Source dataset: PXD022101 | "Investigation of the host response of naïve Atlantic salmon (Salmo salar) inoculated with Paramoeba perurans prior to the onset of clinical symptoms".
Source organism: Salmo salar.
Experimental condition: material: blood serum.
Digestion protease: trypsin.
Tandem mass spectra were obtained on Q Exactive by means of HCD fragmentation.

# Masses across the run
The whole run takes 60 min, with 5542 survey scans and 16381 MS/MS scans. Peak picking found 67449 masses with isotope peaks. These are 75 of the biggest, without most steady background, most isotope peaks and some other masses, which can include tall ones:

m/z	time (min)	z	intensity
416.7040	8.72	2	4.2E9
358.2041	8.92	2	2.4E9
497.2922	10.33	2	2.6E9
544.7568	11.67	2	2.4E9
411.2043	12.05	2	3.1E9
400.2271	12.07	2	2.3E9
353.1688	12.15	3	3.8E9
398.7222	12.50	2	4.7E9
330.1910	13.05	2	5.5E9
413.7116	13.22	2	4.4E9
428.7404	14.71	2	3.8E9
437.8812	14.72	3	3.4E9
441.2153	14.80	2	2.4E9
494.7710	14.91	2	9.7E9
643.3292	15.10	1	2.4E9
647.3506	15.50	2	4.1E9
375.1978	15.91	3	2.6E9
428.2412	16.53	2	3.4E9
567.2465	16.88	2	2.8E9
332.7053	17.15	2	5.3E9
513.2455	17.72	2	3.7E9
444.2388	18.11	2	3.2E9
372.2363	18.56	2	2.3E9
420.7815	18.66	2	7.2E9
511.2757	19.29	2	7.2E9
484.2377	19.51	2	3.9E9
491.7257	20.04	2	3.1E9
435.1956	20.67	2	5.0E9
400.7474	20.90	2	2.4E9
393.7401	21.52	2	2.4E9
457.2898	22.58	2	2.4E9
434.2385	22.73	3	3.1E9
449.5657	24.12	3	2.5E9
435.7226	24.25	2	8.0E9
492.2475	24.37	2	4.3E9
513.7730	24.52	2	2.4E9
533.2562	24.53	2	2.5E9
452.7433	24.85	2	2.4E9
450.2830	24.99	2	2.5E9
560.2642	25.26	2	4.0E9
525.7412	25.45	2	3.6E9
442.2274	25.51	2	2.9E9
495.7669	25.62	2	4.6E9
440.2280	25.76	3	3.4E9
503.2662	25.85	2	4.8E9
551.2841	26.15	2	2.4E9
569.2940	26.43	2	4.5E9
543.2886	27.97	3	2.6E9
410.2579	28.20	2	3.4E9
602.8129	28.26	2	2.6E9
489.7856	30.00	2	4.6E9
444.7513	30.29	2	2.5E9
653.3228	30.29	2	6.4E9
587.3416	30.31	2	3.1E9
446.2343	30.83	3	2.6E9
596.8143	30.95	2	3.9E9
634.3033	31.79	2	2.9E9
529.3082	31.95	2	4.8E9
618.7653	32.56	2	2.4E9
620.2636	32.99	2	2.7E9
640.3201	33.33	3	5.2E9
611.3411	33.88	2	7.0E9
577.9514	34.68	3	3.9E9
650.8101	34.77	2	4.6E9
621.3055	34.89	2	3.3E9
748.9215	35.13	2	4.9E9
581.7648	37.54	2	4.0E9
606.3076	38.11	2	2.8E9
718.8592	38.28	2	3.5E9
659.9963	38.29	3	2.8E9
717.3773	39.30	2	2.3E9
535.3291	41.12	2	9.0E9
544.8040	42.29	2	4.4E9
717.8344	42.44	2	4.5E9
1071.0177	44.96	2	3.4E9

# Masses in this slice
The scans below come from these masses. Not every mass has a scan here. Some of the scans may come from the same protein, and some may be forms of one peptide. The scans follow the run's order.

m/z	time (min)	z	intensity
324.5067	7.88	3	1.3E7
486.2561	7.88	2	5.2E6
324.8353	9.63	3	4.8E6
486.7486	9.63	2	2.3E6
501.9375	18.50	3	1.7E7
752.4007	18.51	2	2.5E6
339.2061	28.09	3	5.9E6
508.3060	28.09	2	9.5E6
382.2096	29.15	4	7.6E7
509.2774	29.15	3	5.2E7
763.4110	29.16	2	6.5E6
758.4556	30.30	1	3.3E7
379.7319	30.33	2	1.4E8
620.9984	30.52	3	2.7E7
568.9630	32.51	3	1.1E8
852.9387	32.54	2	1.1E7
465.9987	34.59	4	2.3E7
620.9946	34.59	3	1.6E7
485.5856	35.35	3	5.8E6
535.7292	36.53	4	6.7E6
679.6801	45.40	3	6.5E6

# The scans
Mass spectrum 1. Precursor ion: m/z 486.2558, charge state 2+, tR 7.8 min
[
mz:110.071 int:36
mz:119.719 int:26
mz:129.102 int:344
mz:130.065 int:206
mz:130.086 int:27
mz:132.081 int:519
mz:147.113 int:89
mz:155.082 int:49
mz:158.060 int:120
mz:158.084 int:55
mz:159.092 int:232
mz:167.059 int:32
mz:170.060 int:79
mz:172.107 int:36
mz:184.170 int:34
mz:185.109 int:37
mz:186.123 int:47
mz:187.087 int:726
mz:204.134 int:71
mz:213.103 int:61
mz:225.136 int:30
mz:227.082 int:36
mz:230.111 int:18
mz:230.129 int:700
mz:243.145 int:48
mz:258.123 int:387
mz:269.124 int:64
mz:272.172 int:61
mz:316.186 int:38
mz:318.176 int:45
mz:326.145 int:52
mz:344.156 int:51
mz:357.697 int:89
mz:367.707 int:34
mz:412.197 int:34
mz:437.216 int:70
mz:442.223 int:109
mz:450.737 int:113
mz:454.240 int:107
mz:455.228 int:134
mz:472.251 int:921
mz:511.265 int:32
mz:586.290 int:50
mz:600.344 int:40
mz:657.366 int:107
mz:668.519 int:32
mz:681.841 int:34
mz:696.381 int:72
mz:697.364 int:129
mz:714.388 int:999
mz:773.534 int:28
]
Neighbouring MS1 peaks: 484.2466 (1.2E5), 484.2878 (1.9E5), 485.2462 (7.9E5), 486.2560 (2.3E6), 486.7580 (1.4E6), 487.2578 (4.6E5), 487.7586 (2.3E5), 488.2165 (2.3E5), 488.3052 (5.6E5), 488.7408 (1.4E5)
Likeliest peptide: AWGGKPGNGK
Est. probability: 99%
Protein: Fructose-bisphosphate aldolase A (B5DGM7)
Marked peaks: 147.113: y1; 204.134: y2; 318.176: y3; 472.251: y5; 600.344: y6; 657.366: y7; 714.388: y8; 357.697: y8++; 450.737: y9++; 258.123: b2; 129.102: y1-H2O; 130.086: y1-NH3; 186.123: y2-H2O; 455.228: y5-NH3; 697.364: y8-NH3; 442.223: y9-NH3++; 230.129: a2; 155.082: PG internal; 243.145: GGK internal; 269.124: PGN internal; 326.145: PGNG internal; 159.092: imm. W

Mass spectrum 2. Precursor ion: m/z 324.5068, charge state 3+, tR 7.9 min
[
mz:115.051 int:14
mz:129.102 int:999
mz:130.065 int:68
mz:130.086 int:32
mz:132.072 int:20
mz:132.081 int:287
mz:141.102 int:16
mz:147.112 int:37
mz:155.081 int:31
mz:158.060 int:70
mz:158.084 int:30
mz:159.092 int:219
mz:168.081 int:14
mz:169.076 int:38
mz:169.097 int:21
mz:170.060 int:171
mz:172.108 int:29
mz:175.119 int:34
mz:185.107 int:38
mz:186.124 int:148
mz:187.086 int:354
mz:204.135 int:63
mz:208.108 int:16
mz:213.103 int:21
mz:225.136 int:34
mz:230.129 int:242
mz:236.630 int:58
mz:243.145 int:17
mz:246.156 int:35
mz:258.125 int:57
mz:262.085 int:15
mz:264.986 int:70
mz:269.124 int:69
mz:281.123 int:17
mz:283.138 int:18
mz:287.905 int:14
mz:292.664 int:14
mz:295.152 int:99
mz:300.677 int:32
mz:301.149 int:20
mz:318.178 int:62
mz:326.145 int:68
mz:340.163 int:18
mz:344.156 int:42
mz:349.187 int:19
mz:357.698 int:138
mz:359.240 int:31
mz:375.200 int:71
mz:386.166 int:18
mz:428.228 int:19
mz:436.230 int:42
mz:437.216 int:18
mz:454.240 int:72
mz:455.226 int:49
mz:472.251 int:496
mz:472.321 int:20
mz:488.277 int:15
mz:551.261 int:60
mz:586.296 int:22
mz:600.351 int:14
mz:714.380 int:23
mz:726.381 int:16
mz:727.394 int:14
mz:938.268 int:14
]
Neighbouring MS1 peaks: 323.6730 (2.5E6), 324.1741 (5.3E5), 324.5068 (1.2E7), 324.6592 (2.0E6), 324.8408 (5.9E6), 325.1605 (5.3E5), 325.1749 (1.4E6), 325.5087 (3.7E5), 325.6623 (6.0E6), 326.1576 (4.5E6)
The same neutral mass as scan 1, in a different charge state and at about the same time. Shared peaks include scan 1's b2, y1, y2, y3, y5, y6, y8 and y8++.
Likeliest peptide: AWGGKPGNGK
Est. probability: 99%
Protein: Fructose-bisphosphate aldolase A (B5DGM7)
Marked peaks: 147.112: y1; 204.135: y2; 318.178: y3; 375.200: y4; 472.251: y5; 236.630: y5++; 600.351: y6; 300.677: y6++; 714.380: y8; 357.698: y8++; 258.125: b2; 129.102: y1-H2O; 130.086: y1-NH3; 186.124: y2-H2O; 301.149: y3-NH3; 455.226: y5-NH3; 349.187: y8-NH3++; 230.129: a2; 243.145: GGK internal; 269.124: PGN internal; 326.145: PGNG internal; 159.092: imm. W

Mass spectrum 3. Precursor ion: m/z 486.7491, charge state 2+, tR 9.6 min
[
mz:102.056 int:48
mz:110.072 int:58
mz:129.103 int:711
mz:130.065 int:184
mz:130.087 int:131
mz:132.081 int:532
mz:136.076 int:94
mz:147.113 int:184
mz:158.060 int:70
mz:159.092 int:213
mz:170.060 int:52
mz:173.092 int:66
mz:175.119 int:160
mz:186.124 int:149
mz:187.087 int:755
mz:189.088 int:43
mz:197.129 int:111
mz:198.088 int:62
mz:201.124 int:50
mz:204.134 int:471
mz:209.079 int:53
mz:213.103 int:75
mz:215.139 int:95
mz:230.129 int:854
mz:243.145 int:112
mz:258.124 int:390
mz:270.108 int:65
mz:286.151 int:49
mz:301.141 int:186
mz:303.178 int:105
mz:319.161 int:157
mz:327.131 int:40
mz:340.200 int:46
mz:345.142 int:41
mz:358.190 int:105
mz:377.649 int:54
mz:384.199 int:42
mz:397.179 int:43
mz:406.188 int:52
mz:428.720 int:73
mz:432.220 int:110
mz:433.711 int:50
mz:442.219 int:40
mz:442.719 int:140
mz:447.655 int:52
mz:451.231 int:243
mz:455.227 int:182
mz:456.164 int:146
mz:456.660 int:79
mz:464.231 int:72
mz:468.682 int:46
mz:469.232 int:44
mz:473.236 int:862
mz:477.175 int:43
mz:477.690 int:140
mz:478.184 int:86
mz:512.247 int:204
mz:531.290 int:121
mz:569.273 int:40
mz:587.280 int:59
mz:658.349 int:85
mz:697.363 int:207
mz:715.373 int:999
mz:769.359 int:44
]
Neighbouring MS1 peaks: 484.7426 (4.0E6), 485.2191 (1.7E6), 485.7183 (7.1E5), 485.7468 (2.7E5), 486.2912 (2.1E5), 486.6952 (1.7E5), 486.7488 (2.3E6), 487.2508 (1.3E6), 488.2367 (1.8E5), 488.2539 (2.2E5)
Against scan 2, the neutral mass is about 0.99 Da heavier. The peaks in common include scan 2's b2, y1 and y2. Shifted by that mass, divided by the ion's charge: that scan's y3 to 319.161, y5 to 473.236, y8 to 715.373, y8++ to 358.190.
Likeliest peptide: AWGGKPGN(+0.98)GK
Est. probability: 99%
Protein: Fructose-bisphosphate aldolase A (B5DGM7)
Marked peaks: 147.113: y1; 204.134: y2; 319.161: y3; 473.236: y5; 658.349: y7; 715.373: y8; 358.190: y8++; 451.231: y9++; 258.124: b2; 769.359: b8; 129.103: y1-H2O; 130.087: y1-NH3; 186.124: y2-H2O; 442.719: y9-NH3++; 230.129: a2; 243.145: GGK internal; 270.108: PGN(+0.98) internal; 327.131: PGN(+0.98)G internal; 340.200: GGKP internal; 159.092: imm. W

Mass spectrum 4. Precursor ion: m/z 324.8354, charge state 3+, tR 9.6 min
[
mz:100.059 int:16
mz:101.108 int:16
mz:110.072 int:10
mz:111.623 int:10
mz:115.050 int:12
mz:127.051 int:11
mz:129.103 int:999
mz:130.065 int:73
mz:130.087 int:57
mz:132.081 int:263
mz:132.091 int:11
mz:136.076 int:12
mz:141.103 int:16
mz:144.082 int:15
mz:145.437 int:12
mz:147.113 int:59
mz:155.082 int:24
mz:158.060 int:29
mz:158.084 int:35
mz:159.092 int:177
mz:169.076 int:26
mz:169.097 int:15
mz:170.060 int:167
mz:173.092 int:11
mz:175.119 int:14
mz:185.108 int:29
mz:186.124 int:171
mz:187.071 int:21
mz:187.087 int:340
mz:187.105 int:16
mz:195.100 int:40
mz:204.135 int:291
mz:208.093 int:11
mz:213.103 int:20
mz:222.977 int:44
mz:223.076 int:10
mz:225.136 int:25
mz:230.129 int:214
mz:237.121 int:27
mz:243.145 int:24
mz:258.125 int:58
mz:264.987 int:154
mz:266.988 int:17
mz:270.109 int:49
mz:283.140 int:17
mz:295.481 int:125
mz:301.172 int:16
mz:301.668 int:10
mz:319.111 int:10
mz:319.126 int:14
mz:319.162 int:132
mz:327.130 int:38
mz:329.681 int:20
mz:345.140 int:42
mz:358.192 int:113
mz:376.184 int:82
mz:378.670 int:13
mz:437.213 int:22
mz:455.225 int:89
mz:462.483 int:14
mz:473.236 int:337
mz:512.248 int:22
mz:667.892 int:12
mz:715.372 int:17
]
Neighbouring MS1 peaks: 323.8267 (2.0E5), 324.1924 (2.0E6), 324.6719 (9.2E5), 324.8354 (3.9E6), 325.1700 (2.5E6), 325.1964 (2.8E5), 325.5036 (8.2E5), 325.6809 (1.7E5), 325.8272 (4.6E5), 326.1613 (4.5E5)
Same neutral mass as scan 3, at another charge and at about the same time. Recurring here: that scan's b2, y1, y2, y3, y5, y8 and y8++.
Likeliest peptide: AWGGKPGN(+0.98)GK
Est. probability: 99%
Protein: Fructose-bisphosphate aldolase A (B5DGM7)
Marked peaks: 147.113: y1; 204.135: y2; 319.162: y3; 376.184: y4; 473.236: y5; 237.121: y5++; 301.172: y6++; 329.681: y7++; 715.372: y8; 358.192: y8++; 258.125: b2; 129.103: y1-H2O; 130.087: y1-NH3; 186.124: y2-H2O; 187.105: y2-NH3; 230.129: a2; 243.145: GGK internal; 270.109: PGN(+0.98) internal; 327.130: PGN(+0.98)G internal; 101.108: imm. K; 159.092: imm. W

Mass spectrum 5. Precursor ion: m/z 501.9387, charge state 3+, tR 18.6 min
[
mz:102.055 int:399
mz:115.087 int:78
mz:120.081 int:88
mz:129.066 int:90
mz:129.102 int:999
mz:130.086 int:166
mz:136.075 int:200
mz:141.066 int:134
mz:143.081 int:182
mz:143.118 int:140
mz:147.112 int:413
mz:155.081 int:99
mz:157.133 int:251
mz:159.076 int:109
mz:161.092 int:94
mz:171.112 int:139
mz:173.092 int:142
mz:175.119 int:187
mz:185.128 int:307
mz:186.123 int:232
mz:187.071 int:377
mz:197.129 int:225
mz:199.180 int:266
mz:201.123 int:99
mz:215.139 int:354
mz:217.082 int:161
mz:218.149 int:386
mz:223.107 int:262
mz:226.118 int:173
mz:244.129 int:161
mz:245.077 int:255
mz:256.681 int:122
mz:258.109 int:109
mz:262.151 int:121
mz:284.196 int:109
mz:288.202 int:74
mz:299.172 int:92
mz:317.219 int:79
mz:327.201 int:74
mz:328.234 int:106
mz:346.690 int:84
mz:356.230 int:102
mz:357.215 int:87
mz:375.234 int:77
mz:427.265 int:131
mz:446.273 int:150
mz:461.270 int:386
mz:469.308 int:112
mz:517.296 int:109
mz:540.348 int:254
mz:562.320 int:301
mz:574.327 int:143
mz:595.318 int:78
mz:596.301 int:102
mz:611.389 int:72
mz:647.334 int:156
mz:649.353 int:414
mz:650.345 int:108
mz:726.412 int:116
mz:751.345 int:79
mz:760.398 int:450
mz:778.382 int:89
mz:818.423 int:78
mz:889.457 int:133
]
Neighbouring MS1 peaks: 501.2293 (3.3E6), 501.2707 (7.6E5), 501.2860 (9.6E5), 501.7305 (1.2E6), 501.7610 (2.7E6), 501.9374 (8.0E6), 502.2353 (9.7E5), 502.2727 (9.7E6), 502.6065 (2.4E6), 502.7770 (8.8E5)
Likeliest peptide: GKGILAADESTGSVAK
Est. probability: 99%
Protein: Fructose-bisphosphate aldolase A (B5DGM7)
Marked peaks: 147.112: y1; 218.149: y2; 317.219: y3; 461.270: y5; 562.320: y6; 649.353: y7; 778.382: y8; 186.123: b2; 356.230: b4; 469.308: b5; 540.348: b6; 611.389: b7; 726.412: b8; 129.102: y1-H2O; 130.086: y1-NH3; 201.123: y2-NH3; 760.398: y8-H2O; 226.118: b3-NH3; 328.234: a4; 244.129: GSV internal; 258.109: AAD internal; 284.196: GIL internal; 102.055: imm. E

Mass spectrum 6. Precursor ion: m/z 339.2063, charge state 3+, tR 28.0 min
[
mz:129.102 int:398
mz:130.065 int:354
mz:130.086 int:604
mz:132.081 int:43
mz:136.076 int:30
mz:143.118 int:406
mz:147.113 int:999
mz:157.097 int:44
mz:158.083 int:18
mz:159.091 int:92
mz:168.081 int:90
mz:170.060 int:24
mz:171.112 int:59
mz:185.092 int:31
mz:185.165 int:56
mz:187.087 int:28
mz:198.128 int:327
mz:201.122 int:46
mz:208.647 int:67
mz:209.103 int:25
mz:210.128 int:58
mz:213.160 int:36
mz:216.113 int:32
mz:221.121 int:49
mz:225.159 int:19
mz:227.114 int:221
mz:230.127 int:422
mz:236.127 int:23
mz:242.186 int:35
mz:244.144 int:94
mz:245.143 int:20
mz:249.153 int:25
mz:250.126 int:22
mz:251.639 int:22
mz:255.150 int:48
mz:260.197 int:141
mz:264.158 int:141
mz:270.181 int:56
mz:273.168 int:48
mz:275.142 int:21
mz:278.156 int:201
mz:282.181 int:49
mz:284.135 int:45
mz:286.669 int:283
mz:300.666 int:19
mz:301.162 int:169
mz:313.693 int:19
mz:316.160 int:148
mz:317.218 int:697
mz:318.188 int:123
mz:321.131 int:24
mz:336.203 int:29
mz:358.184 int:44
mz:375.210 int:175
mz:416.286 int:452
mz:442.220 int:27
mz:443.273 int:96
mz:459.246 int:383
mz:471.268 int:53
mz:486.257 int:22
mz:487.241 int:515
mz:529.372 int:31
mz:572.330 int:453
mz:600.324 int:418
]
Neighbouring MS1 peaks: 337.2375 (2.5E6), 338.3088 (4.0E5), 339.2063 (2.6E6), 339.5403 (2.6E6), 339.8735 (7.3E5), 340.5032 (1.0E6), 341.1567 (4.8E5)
Likeliest peptide: SRGWLVGIK
Est. probability: 99%
Protein: a variant or close relative of Fructose-bisphosphate aldolase A (B5DGM7)
Marked peaks: 147.113: y1; 260.197: y2; 317.218: y3; 416.286: y4; 208.647: y4++; 529.372: y5; 301.162: b3; 487.241: b4; 600.324: b5; 300.666: b5++; 129.102: y1-H2O; 130.086: y1-NH3; 242.186: y2-H2O; 227.114: b2-NH3; 284.135: b3-NH3; 273.168: a3; 459.246: a4; 572.330: a5; 143.118: GI-CO internal; 157.097: VG internal; 171.112: GI internal; 185.165: LV-CO internal; 213.160: LV internal; 270.181: LVG internal; 159.091: imm. W

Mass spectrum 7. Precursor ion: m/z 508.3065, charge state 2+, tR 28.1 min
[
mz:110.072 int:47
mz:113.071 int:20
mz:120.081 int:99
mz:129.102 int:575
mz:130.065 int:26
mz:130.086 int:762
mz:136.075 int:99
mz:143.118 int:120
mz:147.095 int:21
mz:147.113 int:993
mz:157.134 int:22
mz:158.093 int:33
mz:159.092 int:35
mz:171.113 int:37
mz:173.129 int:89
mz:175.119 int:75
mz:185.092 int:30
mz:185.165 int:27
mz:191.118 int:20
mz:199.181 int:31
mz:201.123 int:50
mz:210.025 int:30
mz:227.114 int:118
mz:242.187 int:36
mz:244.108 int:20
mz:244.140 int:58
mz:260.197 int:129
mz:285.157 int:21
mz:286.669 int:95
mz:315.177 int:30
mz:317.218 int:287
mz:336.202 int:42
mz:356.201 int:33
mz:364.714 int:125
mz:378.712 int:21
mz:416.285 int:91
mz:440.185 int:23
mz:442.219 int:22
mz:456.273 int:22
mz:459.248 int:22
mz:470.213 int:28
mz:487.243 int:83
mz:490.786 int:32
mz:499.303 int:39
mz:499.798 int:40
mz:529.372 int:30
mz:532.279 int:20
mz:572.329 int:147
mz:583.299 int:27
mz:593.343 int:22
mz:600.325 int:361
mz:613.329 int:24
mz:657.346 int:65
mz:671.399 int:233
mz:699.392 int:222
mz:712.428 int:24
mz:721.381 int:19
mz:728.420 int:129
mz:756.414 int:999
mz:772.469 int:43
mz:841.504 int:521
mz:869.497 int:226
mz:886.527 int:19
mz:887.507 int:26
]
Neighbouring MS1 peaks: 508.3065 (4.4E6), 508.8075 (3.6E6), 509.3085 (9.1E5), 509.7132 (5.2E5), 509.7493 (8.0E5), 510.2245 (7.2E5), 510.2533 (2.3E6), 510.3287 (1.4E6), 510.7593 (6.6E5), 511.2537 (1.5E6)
Same neutral mass as scan 6, at another charge and at about the same time. Shared peaks include that scan's b4, b5, y1, y2, y3, y4 and y5.
Likeliest peptide: SRGWLVGIK
Est. probability: 99%
Protein: a variant or close relative of Fructose-bisphosphate aldolase A (B5DGM7)
Marked peaks: 147.113: y1; 260.197: y2; 317.218: y3; 416.285: y4; 529.372: y5; 772.469: y7; 244.140: b2; 487.243: b4; 600.325: b5; 699.392: b6; 756.414: b7; 378.712: b7++; 869.497: b8; 129.102: y1-H2O; 130.086: y1-NH3; 242.187: y2-H2O; 456.273: y8-NH3++; 227.114: b2-NH3; 470.213: b4-NH3; 583.299: b5-NH3; 459.248: a4; 572.329: a5; 671.399: a6; 728.420: a7; 841.504: a8; 499.303: parent-H2O++; 499.798: parent-NH3++; 143.118: GI-CO internal; 171.113: GI internal; 244.108: GW internal; 159.092: imm. W

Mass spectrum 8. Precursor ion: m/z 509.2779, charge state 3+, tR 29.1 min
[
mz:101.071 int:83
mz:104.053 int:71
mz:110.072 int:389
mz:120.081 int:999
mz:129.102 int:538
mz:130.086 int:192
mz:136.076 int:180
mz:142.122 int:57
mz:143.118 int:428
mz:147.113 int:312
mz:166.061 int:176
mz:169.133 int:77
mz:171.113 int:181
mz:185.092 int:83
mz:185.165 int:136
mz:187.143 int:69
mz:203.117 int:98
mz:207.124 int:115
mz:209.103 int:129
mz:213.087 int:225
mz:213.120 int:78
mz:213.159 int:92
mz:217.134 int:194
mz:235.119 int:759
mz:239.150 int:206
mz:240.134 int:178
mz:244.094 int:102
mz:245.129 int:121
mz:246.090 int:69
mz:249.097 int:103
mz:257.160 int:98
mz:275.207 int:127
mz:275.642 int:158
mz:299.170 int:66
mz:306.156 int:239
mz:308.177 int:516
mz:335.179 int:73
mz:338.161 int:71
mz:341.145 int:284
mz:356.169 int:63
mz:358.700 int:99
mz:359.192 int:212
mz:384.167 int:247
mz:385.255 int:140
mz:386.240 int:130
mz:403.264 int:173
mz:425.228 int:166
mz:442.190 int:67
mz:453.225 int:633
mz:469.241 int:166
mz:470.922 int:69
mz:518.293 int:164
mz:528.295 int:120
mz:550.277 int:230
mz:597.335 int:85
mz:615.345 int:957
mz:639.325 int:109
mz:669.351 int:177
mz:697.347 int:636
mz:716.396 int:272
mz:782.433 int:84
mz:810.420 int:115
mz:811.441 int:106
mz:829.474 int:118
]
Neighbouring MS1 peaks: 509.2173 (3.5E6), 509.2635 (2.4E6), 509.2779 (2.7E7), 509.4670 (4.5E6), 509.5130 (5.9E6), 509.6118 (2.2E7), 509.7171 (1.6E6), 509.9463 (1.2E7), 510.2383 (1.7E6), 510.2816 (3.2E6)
Likeliest peptide: PHAFPFLTPDQKK
Est. probability: 99%
Protein: Fructose-bisphosphate aldolase A (B5DGM7)
Marked peaks: 147.113: y1; 275.207: y2; 403.264: y3; 518.293: y4; 615.345: y5; 308.177: y5++; 716.396: y6; 358.700: y6++; 829.474: y7; 235.119: b2; 306.156: b3; 453.225: b4; 550.277: b5; 275.642: b5++; 697.347: b6; 129.102: y1-H2O; 130.086: y1-NH3; 385.255: y3-H2O; 386.240: y3-NH3; 597.335: y5-H2O; 299.170: y5-H2O++; 528.295: y9-H2O++; 207.124: a2; 425.228: a4; 669.351: a6; 185.092: PD-CO internal; 209.103: HA internal; 213.087: PD internal; 217.134: FP-CO internal; 244.094: DQ internal; 245.129: FP internal; 257.160: QK internal; 341.145: PDQ internal; 356.169: HAF internal; 442.190: TPDQ internal; 469.241: PDQK internal; 101.071: imm. Q; 110.072: imm. H; 120.081: imm. F

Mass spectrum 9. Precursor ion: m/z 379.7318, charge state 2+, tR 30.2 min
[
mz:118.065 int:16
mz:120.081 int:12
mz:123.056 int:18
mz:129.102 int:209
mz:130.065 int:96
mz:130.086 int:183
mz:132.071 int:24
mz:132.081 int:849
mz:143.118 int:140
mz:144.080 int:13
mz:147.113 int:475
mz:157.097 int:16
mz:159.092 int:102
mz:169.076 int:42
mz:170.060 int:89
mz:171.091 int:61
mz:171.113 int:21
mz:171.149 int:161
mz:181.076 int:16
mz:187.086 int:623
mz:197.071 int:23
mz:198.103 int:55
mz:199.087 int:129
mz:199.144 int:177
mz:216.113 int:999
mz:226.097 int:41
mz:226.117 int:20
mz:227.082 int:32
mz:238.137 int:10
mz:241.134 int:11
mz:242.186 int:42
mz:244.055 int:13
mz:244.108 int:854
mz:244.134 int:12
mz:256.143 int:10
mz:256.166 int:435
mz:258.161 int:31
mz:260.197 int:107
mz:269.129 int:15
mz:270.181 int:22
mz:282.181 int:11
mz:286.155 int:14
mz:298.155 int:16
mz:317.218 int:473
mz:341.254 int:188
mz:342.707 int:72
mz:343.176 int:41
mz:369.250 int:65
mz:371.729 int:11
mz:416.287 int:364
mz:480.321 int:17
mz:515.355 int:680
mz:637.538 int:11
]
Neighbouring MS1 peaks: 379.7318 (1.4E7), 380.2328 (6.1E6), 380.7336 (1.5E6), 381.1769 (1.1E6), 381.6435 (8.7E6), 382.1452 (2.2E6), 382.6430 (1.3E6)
Likeliest peptide: GWVVGIK
Est. probability: 99%
Protein: Fructose-bisphosphate aldolase A (B5DGM7)
Marked peaks: 147.113: y1; 260.197: y2; 317.218: y3; 416.287: y4; 515.355: y5; 244.108: b2; 343.176: b3; 129.102: y1-H2O; 130.086: y1-NH3; 242.186: y2-H2O; 342.707: y6-NH3++; 226.097: b2-H2O; 216.113: a2; 143.118: GI-CO internal; 157.097: VG internal; 171.113: GI internal; 171.149: VV-CO internal; 199.144: VV internal; 256.166: VVG internal; 258.161: WV-CO internal; 270.181: VGI internal; 286.155: WV internal; 369.250: VVGI internal; 159.092: imm. W

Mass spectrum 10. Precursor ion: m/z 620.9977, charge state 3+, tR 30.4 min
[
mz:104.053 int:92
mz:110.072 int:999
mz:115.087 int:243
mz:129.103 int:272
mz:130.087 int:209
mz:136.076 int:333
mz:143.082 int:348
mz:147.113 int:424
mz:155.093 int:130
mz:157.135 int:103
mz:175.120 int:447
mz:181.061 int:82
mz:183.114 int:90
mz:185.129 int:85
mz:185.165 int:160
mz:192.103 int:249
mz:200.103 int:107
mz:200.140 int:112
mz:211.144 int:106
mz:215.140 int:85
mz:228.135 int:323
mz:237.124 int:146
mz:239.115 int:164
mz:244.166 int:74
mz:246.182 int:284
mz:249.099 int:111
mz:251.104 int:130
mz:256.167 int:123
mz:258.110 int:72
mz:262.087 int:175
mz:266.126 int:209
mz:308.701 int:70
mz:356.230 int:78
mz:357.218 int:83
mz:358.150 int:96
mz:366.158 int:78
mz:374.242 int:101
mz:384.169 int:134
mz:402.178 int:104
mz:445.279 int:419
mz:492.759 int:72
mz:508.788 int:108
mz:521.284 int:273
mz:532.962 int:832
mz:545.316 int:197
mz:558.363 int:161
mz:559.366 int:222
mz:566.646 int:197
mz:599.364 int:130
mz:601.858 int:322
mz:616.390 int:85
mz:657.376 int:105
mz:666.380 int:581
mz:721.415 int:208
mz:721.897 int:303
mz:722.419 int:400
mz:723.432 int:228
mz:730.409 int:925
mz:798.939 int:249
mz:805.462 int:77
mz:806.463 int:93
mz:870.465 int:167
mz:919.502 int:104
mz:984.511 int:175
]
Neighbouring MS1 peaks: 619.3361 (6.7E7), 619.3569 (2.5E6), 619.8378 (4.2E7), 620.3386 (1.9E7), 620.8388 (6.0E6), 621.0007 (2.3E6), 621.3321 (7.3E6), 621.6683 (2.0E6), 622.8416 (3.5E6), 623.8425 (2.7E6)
Likeliest peptide: YTHQEIAMATVTALRR
Est. probability: 90%
Protein: Fructose-bisphosphate aldolase A (B5DGM7)
Marked peaks: 175.120: y1; 616.390: y5; 308.701: y5++; 545.316: y10++; 601.858: y11++; 666.380: y12++; 730.409: y13++; 798.939: y14++; 532.962: y14+++; 566.646: y15+++; 402.178: b3; 599.364: y5-NH3; 657.376: y12-H2O++; 721.897: y13-NH3++; 384.169: b3-H2O; 237.124: a2; 104.053: imm. M; 110.072: imm. H; 136.076: imm. Y

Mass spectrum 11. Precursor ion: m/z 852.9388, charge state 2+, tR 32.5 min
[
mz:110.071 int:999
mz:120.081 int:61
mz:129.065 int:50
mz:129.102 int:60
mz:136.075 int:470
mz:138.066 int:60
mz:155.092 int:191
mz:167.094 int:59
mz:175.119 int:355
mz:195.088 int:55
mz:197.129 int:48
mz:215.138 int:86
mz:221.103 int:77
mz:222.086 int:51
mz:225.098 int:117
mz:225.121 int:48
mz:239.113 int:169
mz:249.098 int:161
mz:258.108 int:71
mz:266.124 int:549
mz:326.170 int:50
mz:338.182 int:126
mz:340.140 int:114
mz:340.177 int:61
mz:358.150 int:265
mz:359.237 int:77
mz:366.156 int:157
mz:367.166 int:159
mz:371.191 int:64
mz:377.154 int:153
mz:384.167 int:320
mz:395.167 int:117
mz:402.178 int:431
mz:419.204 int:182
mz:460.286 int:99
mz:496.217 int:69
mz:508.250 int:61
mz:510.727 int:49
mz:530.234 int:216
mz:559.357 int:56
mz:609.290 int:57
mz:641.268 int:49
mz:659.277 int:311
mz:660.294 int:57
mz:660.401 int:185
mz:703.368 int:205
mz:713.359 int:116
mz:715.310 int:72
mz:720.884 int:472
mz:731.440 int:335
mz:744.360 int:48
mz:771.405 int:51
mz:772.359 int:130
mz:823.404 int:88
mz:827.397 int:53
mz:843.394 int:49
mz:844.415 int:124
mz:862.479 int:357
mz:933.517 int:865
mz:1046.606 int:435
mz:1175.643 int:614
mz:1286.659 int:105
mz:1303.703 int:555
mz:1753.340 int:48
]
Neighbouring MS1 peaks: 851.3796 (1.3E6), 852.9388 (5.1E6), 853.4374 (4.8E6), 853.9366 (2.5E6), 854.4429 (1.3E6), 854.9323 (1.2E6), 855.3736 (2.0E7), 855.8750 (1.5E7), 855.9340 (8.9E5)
Against scan 10, the neutral mass is about 156.11 Da lighter. Shared peaks include scan 10's b3 and y1. Shifted by that mass, divided by the ion's charge: scan 10's y5 to 460.286 (y4 here), y14++ to 720.884 (y13++ here).
Likeliest peptide: YTHQEIAMATVTALR
Est. probability: 99%
Protein: Fructose-bisphosphate aldolase A (B5DGM7)
Marked peaks: 175.119: y1; 359.237: y3; 460.286: y4; 559.357: y5; 660.401: y6; 731.440: y7; 862.479: y8; 933.517: y9; 1046.606: y10; 1175.643: y11; 1303.703: y12; 720.884: y13++; 771.405: y14++; 402.178: b3; 530.234: b4; 659.277: b5; 772.359: b6; 843.394: b7; 384.167: b3-H2O; 641.268: b5-H2O; 221.103: TH-H2O internal; 239.113: TH internal; 258.108: QE internal; 266.124: HQ internal; 371.191: QEI internal; 377.154: HQE-H2O internal; 395.167: HQE internal; 496.217: THQE internal; 508.250: HQEI internal; 110.071: imm. H; 136.075: imm. Y

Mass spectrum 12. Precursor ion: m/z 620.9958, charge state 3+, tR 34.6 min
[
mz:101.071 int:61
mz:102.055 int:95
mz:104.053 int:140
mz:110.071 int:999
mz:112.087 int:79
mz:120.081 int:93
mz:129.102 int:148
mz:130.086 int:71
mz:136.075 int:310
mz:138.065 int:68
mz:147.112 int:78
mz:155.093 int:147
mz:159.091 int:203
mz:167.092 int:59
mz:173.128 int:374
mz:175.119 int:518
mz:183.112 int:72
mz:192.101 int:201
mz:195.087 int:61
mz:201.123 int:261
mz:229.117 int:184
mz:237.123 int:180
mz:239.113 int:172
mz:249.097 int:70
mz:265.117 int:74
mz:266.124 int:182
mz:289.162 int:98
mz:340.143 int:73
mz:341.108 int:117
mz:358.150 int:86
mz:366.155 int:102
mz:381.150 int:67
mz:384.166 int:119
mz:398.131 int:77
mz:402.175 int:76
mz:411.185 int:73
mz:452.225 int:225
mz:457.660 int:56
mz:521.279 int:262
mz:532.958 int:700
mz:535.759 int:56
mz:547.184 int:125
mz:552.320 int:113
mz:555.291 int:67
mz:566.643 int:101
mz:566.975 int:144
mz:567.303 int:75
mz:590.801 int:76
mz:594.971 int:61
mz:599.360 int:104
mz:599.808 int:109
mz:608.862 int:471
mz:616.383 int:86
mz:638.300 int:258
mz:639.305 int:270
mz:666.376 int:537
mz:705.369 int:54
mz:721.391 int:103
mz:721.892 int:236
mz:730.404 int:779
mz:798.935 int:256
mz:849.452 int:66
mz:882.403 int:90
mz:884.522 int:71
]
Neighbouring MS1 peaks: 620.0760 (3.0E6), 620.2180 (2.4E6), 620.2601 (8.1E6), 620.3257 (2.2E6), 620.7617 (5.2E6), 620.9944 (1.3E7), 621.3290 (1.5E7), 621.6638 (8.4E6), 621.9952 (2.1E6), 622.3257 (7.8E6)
Likeliest peptide: YTHQDIAMATITALRR
Est. probability: 99%
Protein: a variant or close relative of Fructose-bisphosphate aldolase A (B5DGM7)
Marked peaks: 175.119: y1; 616.383: y5; 552.320: y10++; 608.862: y11++; 666.376: y12++; 730.404: y13++; 798.935: y14++; 532.958: y14+++; 849.452: y15++; 566.643: y15+++; 265.117: b2; 402.175: b3; 599.360: y5-NH3; 884.522: y8-NH3; 721.892: y13-NH3++; 384.166: b3-H2O; 237.123: a2; 201.123: DI-CO internal; 229.117: DI internal; 239.113: TH internal; 266.124: HQ internal; 381.150: HQD internal; 101.071: imm. Q; 104.053: imm. M; 110.071: imm. H; 112.087: imm. R-NH3; 136.075: imm. Y; 566.975: y15+++ 13C

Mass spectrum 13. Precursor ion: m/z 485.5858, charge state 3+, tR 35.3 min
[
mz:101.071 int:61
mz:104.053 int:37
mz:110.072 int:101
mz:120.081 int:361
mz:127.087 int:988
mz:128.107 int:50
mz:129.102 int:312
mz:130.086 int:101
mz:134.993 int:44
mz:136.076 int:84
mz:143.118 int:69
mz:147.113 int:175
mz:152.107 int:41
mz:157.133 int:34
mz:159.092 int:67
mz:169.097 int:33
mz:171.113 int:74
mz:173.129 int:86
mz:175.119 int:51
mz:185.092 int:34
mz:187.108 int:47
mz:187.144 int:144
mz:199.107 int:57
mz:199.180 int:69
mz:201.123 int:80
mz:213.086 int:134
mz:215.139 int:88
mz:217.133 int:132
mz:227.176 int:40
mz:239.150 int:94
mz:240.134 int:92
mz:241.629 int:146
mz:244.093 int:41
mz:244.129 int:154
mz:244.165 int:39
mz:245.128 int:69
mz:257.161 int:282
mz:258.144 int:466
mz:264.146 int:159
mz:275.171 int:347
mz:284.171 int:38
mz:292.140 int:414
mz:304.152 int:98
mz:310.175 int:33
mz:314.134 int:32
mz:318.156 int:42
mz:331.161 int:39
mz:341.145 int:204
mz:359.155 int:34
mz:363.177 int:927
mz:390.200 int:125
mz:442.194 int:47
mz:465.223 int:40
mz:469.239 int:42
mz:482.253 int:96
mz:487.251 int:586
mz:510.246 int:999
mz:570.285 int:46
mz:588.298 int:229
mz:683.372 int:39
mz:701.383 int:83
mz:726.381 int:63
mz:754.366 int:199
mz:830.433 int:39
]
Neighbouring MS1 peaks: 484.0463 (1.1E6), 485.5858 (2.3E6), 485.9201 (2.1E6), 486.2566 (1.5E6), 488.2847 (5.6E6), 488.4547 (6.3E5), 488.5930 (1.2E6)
Likeliest peptide: PH(+57.02)AFPFLTPDQK
Est. probability: 40%
Not ruled out: (+57.02)-PHAFPFLTPDQK, probability 35%
The fragments leave the site open.
Protein: Fructose-bisphosphate aldolase A (B5DGM7), if the peptide is right
Marked peaks for the first candidate: 147.113: y1; 275.171: y2; 390.200: y3; 487.251: y4; 244.129: y4++; 588.298: y5; 701.383: y6; 292.140: b2; 363.177: b3; 510.246: b4; 304.152: b5++; 754.366: b6; 129.102: y1-H2O; 130.086: y1-NH3; 257.161: y2-H2O; 258.144: y2-NH3; 469.239: y4-H2O; 570.285: y5-H2O; 683.372: y6-H2O; 830.433: y7-H2O; 264.146: a2; 482.253: a4; 171.113: TP-CO internal; 185.092: PD-CO internal; 187.144: LT-CO internal; 199.107: TP internal; 213.086: PD internal; 215.139: LT internal; 217.133: FP-CO internal; 244.093: DQ internal; 245.128: FP internal; 314.134: TPD internal; 341.145: PDQ internal; 442.194: TPDQ internal; 101.071: imm. Q; 110.072: imm. H; 120.081: imm. F

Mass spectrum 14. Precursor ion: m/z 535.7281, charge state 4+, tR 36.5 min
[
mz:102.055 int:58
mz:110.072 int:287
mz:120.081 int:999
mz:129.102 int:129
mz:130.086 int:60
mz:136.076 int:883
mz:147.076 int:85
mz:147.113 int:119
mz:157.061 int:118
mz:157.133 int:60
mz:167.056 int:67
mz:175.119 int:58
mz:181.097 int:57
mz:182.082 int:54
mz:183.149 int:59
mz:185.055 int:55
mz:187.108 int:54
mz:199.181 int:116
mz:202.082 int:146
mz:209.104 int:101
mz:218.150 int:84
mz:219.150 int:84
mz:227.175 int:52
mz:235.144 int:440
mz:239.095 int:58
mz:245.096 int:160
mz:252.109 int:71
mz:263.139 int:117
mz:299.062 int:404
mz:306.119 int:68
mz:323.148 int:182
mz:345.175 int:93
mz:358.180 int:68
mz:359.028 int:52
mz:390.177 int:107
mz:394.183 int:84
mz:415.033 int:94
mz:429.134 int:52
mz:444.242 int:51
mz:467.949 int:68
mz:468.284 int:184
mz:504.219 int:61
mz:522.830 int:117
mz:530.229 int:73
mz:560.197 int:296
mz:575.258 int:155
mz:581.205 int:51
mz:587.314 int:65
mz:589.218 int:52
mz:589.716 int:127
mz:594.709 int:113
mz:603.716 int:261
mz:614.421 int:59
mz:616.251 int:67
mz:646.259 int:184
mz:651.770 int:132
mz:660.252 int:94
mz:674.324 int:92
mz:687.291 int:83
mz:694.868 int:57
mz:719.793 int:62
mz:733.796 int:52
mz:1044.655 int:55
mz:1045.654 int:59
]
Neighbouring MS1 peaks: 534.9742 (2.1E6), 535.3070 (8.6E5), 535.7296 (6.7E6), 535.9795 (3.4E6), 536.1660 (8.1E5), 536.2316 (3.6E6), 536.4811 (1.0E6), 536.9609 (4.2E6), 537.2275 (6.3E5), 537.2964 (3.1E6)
Likeliest peptide: YVSSGDSAAAGDSLFVANHAY plus a calcium ion in place of two protons (+37.947 Da), site not determined
Est. probability: 40%
Protein: a variant or close relative of Fructose-bisphosphate aldolase A (B5DGM7), if the peptide is right
Marked peaks: 182.082: y1; 390.177: y3; 504.219: y4; 575.258: y5; 674.324: y6; 616.251: y11++; 651.770: y12++; 687.291: y13++; 263.139: b2; 235.144: a2; 187.108: VS internal; 209.104: HA internal; 252.109: NH internal; 323.148: ANH internal; 394.183: ANHA internal; 110.072: imm. H; 120.081: imm. F; 136.076: imm. Y

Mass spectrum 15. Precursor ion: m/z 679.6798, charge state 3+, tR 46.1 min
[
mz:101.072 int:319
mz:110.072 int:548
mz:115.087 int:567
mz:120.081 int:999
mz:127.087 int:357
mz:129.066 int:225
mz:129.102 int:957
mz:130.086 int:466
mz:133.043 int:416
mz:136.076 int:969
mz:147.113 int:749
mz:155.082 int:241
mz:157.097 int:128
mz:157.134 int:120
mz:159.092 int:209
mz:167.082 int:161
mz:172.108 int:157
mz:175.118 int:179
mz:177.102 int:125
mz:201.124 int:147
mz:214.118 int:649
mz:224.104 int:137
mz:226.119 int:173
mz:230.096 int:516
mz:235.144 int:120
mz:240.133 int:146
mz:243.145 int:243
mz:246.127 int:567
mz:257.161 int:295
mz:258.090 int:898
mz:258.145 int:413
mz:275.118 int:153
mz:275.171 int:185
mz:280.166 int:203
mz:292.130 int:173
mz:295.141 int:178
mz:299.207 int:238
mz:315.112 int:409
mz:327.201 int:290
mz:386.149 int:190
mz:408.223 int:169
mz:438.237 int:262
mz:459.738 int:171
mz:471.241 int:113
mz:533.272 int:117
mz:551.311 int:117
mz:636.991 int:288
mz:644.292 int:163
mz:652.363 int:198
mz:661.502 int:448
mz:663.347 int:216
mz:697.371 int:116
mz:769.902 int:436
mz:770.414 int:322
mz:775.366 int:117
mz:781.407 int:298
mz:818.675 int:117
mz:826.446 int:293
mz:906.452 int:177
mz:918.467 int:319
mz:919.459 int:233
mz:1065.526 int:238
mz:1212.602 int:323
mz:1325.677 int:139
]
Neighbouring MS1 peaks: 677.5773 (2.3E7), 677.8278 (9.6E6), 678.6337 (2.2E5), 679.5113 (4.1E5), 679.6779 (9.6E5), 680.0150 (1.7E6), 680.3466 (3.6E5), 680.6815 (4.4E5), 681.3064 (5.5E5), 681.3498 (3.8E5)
Likeliest peptide: AGPC(+57.02)IGGVIFFHETLYQK
Est. probability: 99%
Protein: Fructose-bisphosphate aldolase A (B5DGM7)
Marked peaks: 147.113: y1; 275.171: y2; 438.237: y3; 652.363: y5; 781.407: y6; 918.467: y7; 459.738: y7++; 1065.526: y8; 533.272: y8++; 1212.602: y9; 1325.677: y10; 663.347: y10++; 769.902: y13++; 826.446: y14++; 906.452: y15++; 636.991: y16+++; 129.066: b2; 226.119: b3; 386.149: b4; 129.102: y1-H2O; 130.086: y1-NH3; 257.161: y2-H2O; 258.145: y2-NH3; 101.072: a2; 127.087: GP-CO internal; 155.082: GP internal; 157.097: GV internal; 214.118: GGV internal; 230.096: PC(+57.02)-CO internal; 258.090: PC(+57.02) internal; 292.130: YQ internal; 315.112: GPC(+57.02) internal; 327.201: IGGV internal; 110.072: imm. H; 120.081: imm. F; 133.043: imm. C(cam); 136.076: imm. Y

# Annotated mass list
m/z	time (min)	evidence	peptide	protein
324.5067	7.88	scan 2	AWGGKPGNGK	Fructose-bisphosphate aldolase A (B5DGM7)
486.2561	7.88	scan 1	AWGGKPGNGK	Fructose-bisphosphate aldolase A (B5DGM7)
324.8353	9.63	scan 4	AWGGKPGN(+0.98)GK	Fructose-bisphosphate aldolase A (B5DGM7)
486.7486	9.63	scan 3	AWGGKPGN(+0.98)GK	Fructose-bisphosphate aldolase A (B5DGM7)
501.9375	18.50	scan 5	GKGILAADESTGSVAK	Fructose-bisphosphate aldolase A (B5DGM7)
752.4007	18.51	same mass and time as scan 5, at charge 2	GKGILAADESTGSVAK	Fructose-bisphosphate aldolase A (B5DGM7)
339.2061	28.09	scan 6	SRGWLVGIK	a variant or close relative of Fructose-bisphosphate aldolase A (B5DGM7)
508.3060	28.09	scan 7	SRGWLVGIK	a variant or close relative of Fructose-bisphosphate aldolase A (B5DGM7)
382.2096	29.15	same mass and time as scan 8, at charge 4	PHAFPFLTPDQKK	Fructose-bisphosphate aldolase A (B5DGM7)
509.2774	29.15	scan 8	PHAFPFLTPDQKK	Fructose-bisphosphate aldolase A (B5DGM7)
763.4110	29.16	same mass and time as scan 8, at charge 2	PHAFPFLTPDQKK	Fructose-bisphosphate aldolase A (B5DGM7)
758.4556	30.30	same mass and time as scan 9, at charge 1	GWVVGIK	Fructose-bisphosphate aldolase A (B5DGM7)
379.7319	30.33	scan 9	GWVVGIK	Fructose-bisphosphate aldolase A (B5DGM7)
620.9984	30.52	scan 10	YTHQEIAMATVTALRR	Fructose-bisphosphate aldolase A (B5DGM7)
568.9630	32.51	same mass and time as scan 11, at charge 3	YTHQEIAMATVTALR	Fructose-bisphosphate aldolase A (B5DGM7)
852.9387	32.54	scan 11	YTHQEIAMATVTALR	Fructose-bisphosphate aldolase A (B5DGM7)
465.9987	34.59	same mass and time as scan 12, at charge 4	YTHQDIAMATITALRR	a variant or close relative of Fructose-bisphosphate aldolase A (B5DGM7)
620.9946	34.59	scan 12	YTHQDIAMATITALRR	a variant or close relative of Fructose-bisphosphate aldolase A (B5DGM7)
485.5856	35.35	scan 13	PH(+57.02)AFPFLTPDQK (only a guess)	Fructose-bisphosphate aldolase A (B5DGM7), if the peptide is right
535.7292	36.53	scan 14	YVSSGDSAAAGDSLFVANHAY with a calcium ion in place of two protons (+37.947 Da) (unlocalised) (only a guess)	a variant or close relative of Fructose-bisphosphate aldolase A (B5DGM7), if the peptide is right
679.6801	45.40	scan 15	AGPC(+57.02)IGGVIFFHETLYQK	Fructose-bisphosphate aldolase A (B5DGM7)

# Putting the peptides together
- Scans 1, 2, 3, 4, 5, 6, 7, 8, 9, 10, 11, 12 and 15: 9 peptides of Fructose-bisphosphate aldolase A (B5DGM7) or of its close relatives. Scans 13 and 14 may belong here too.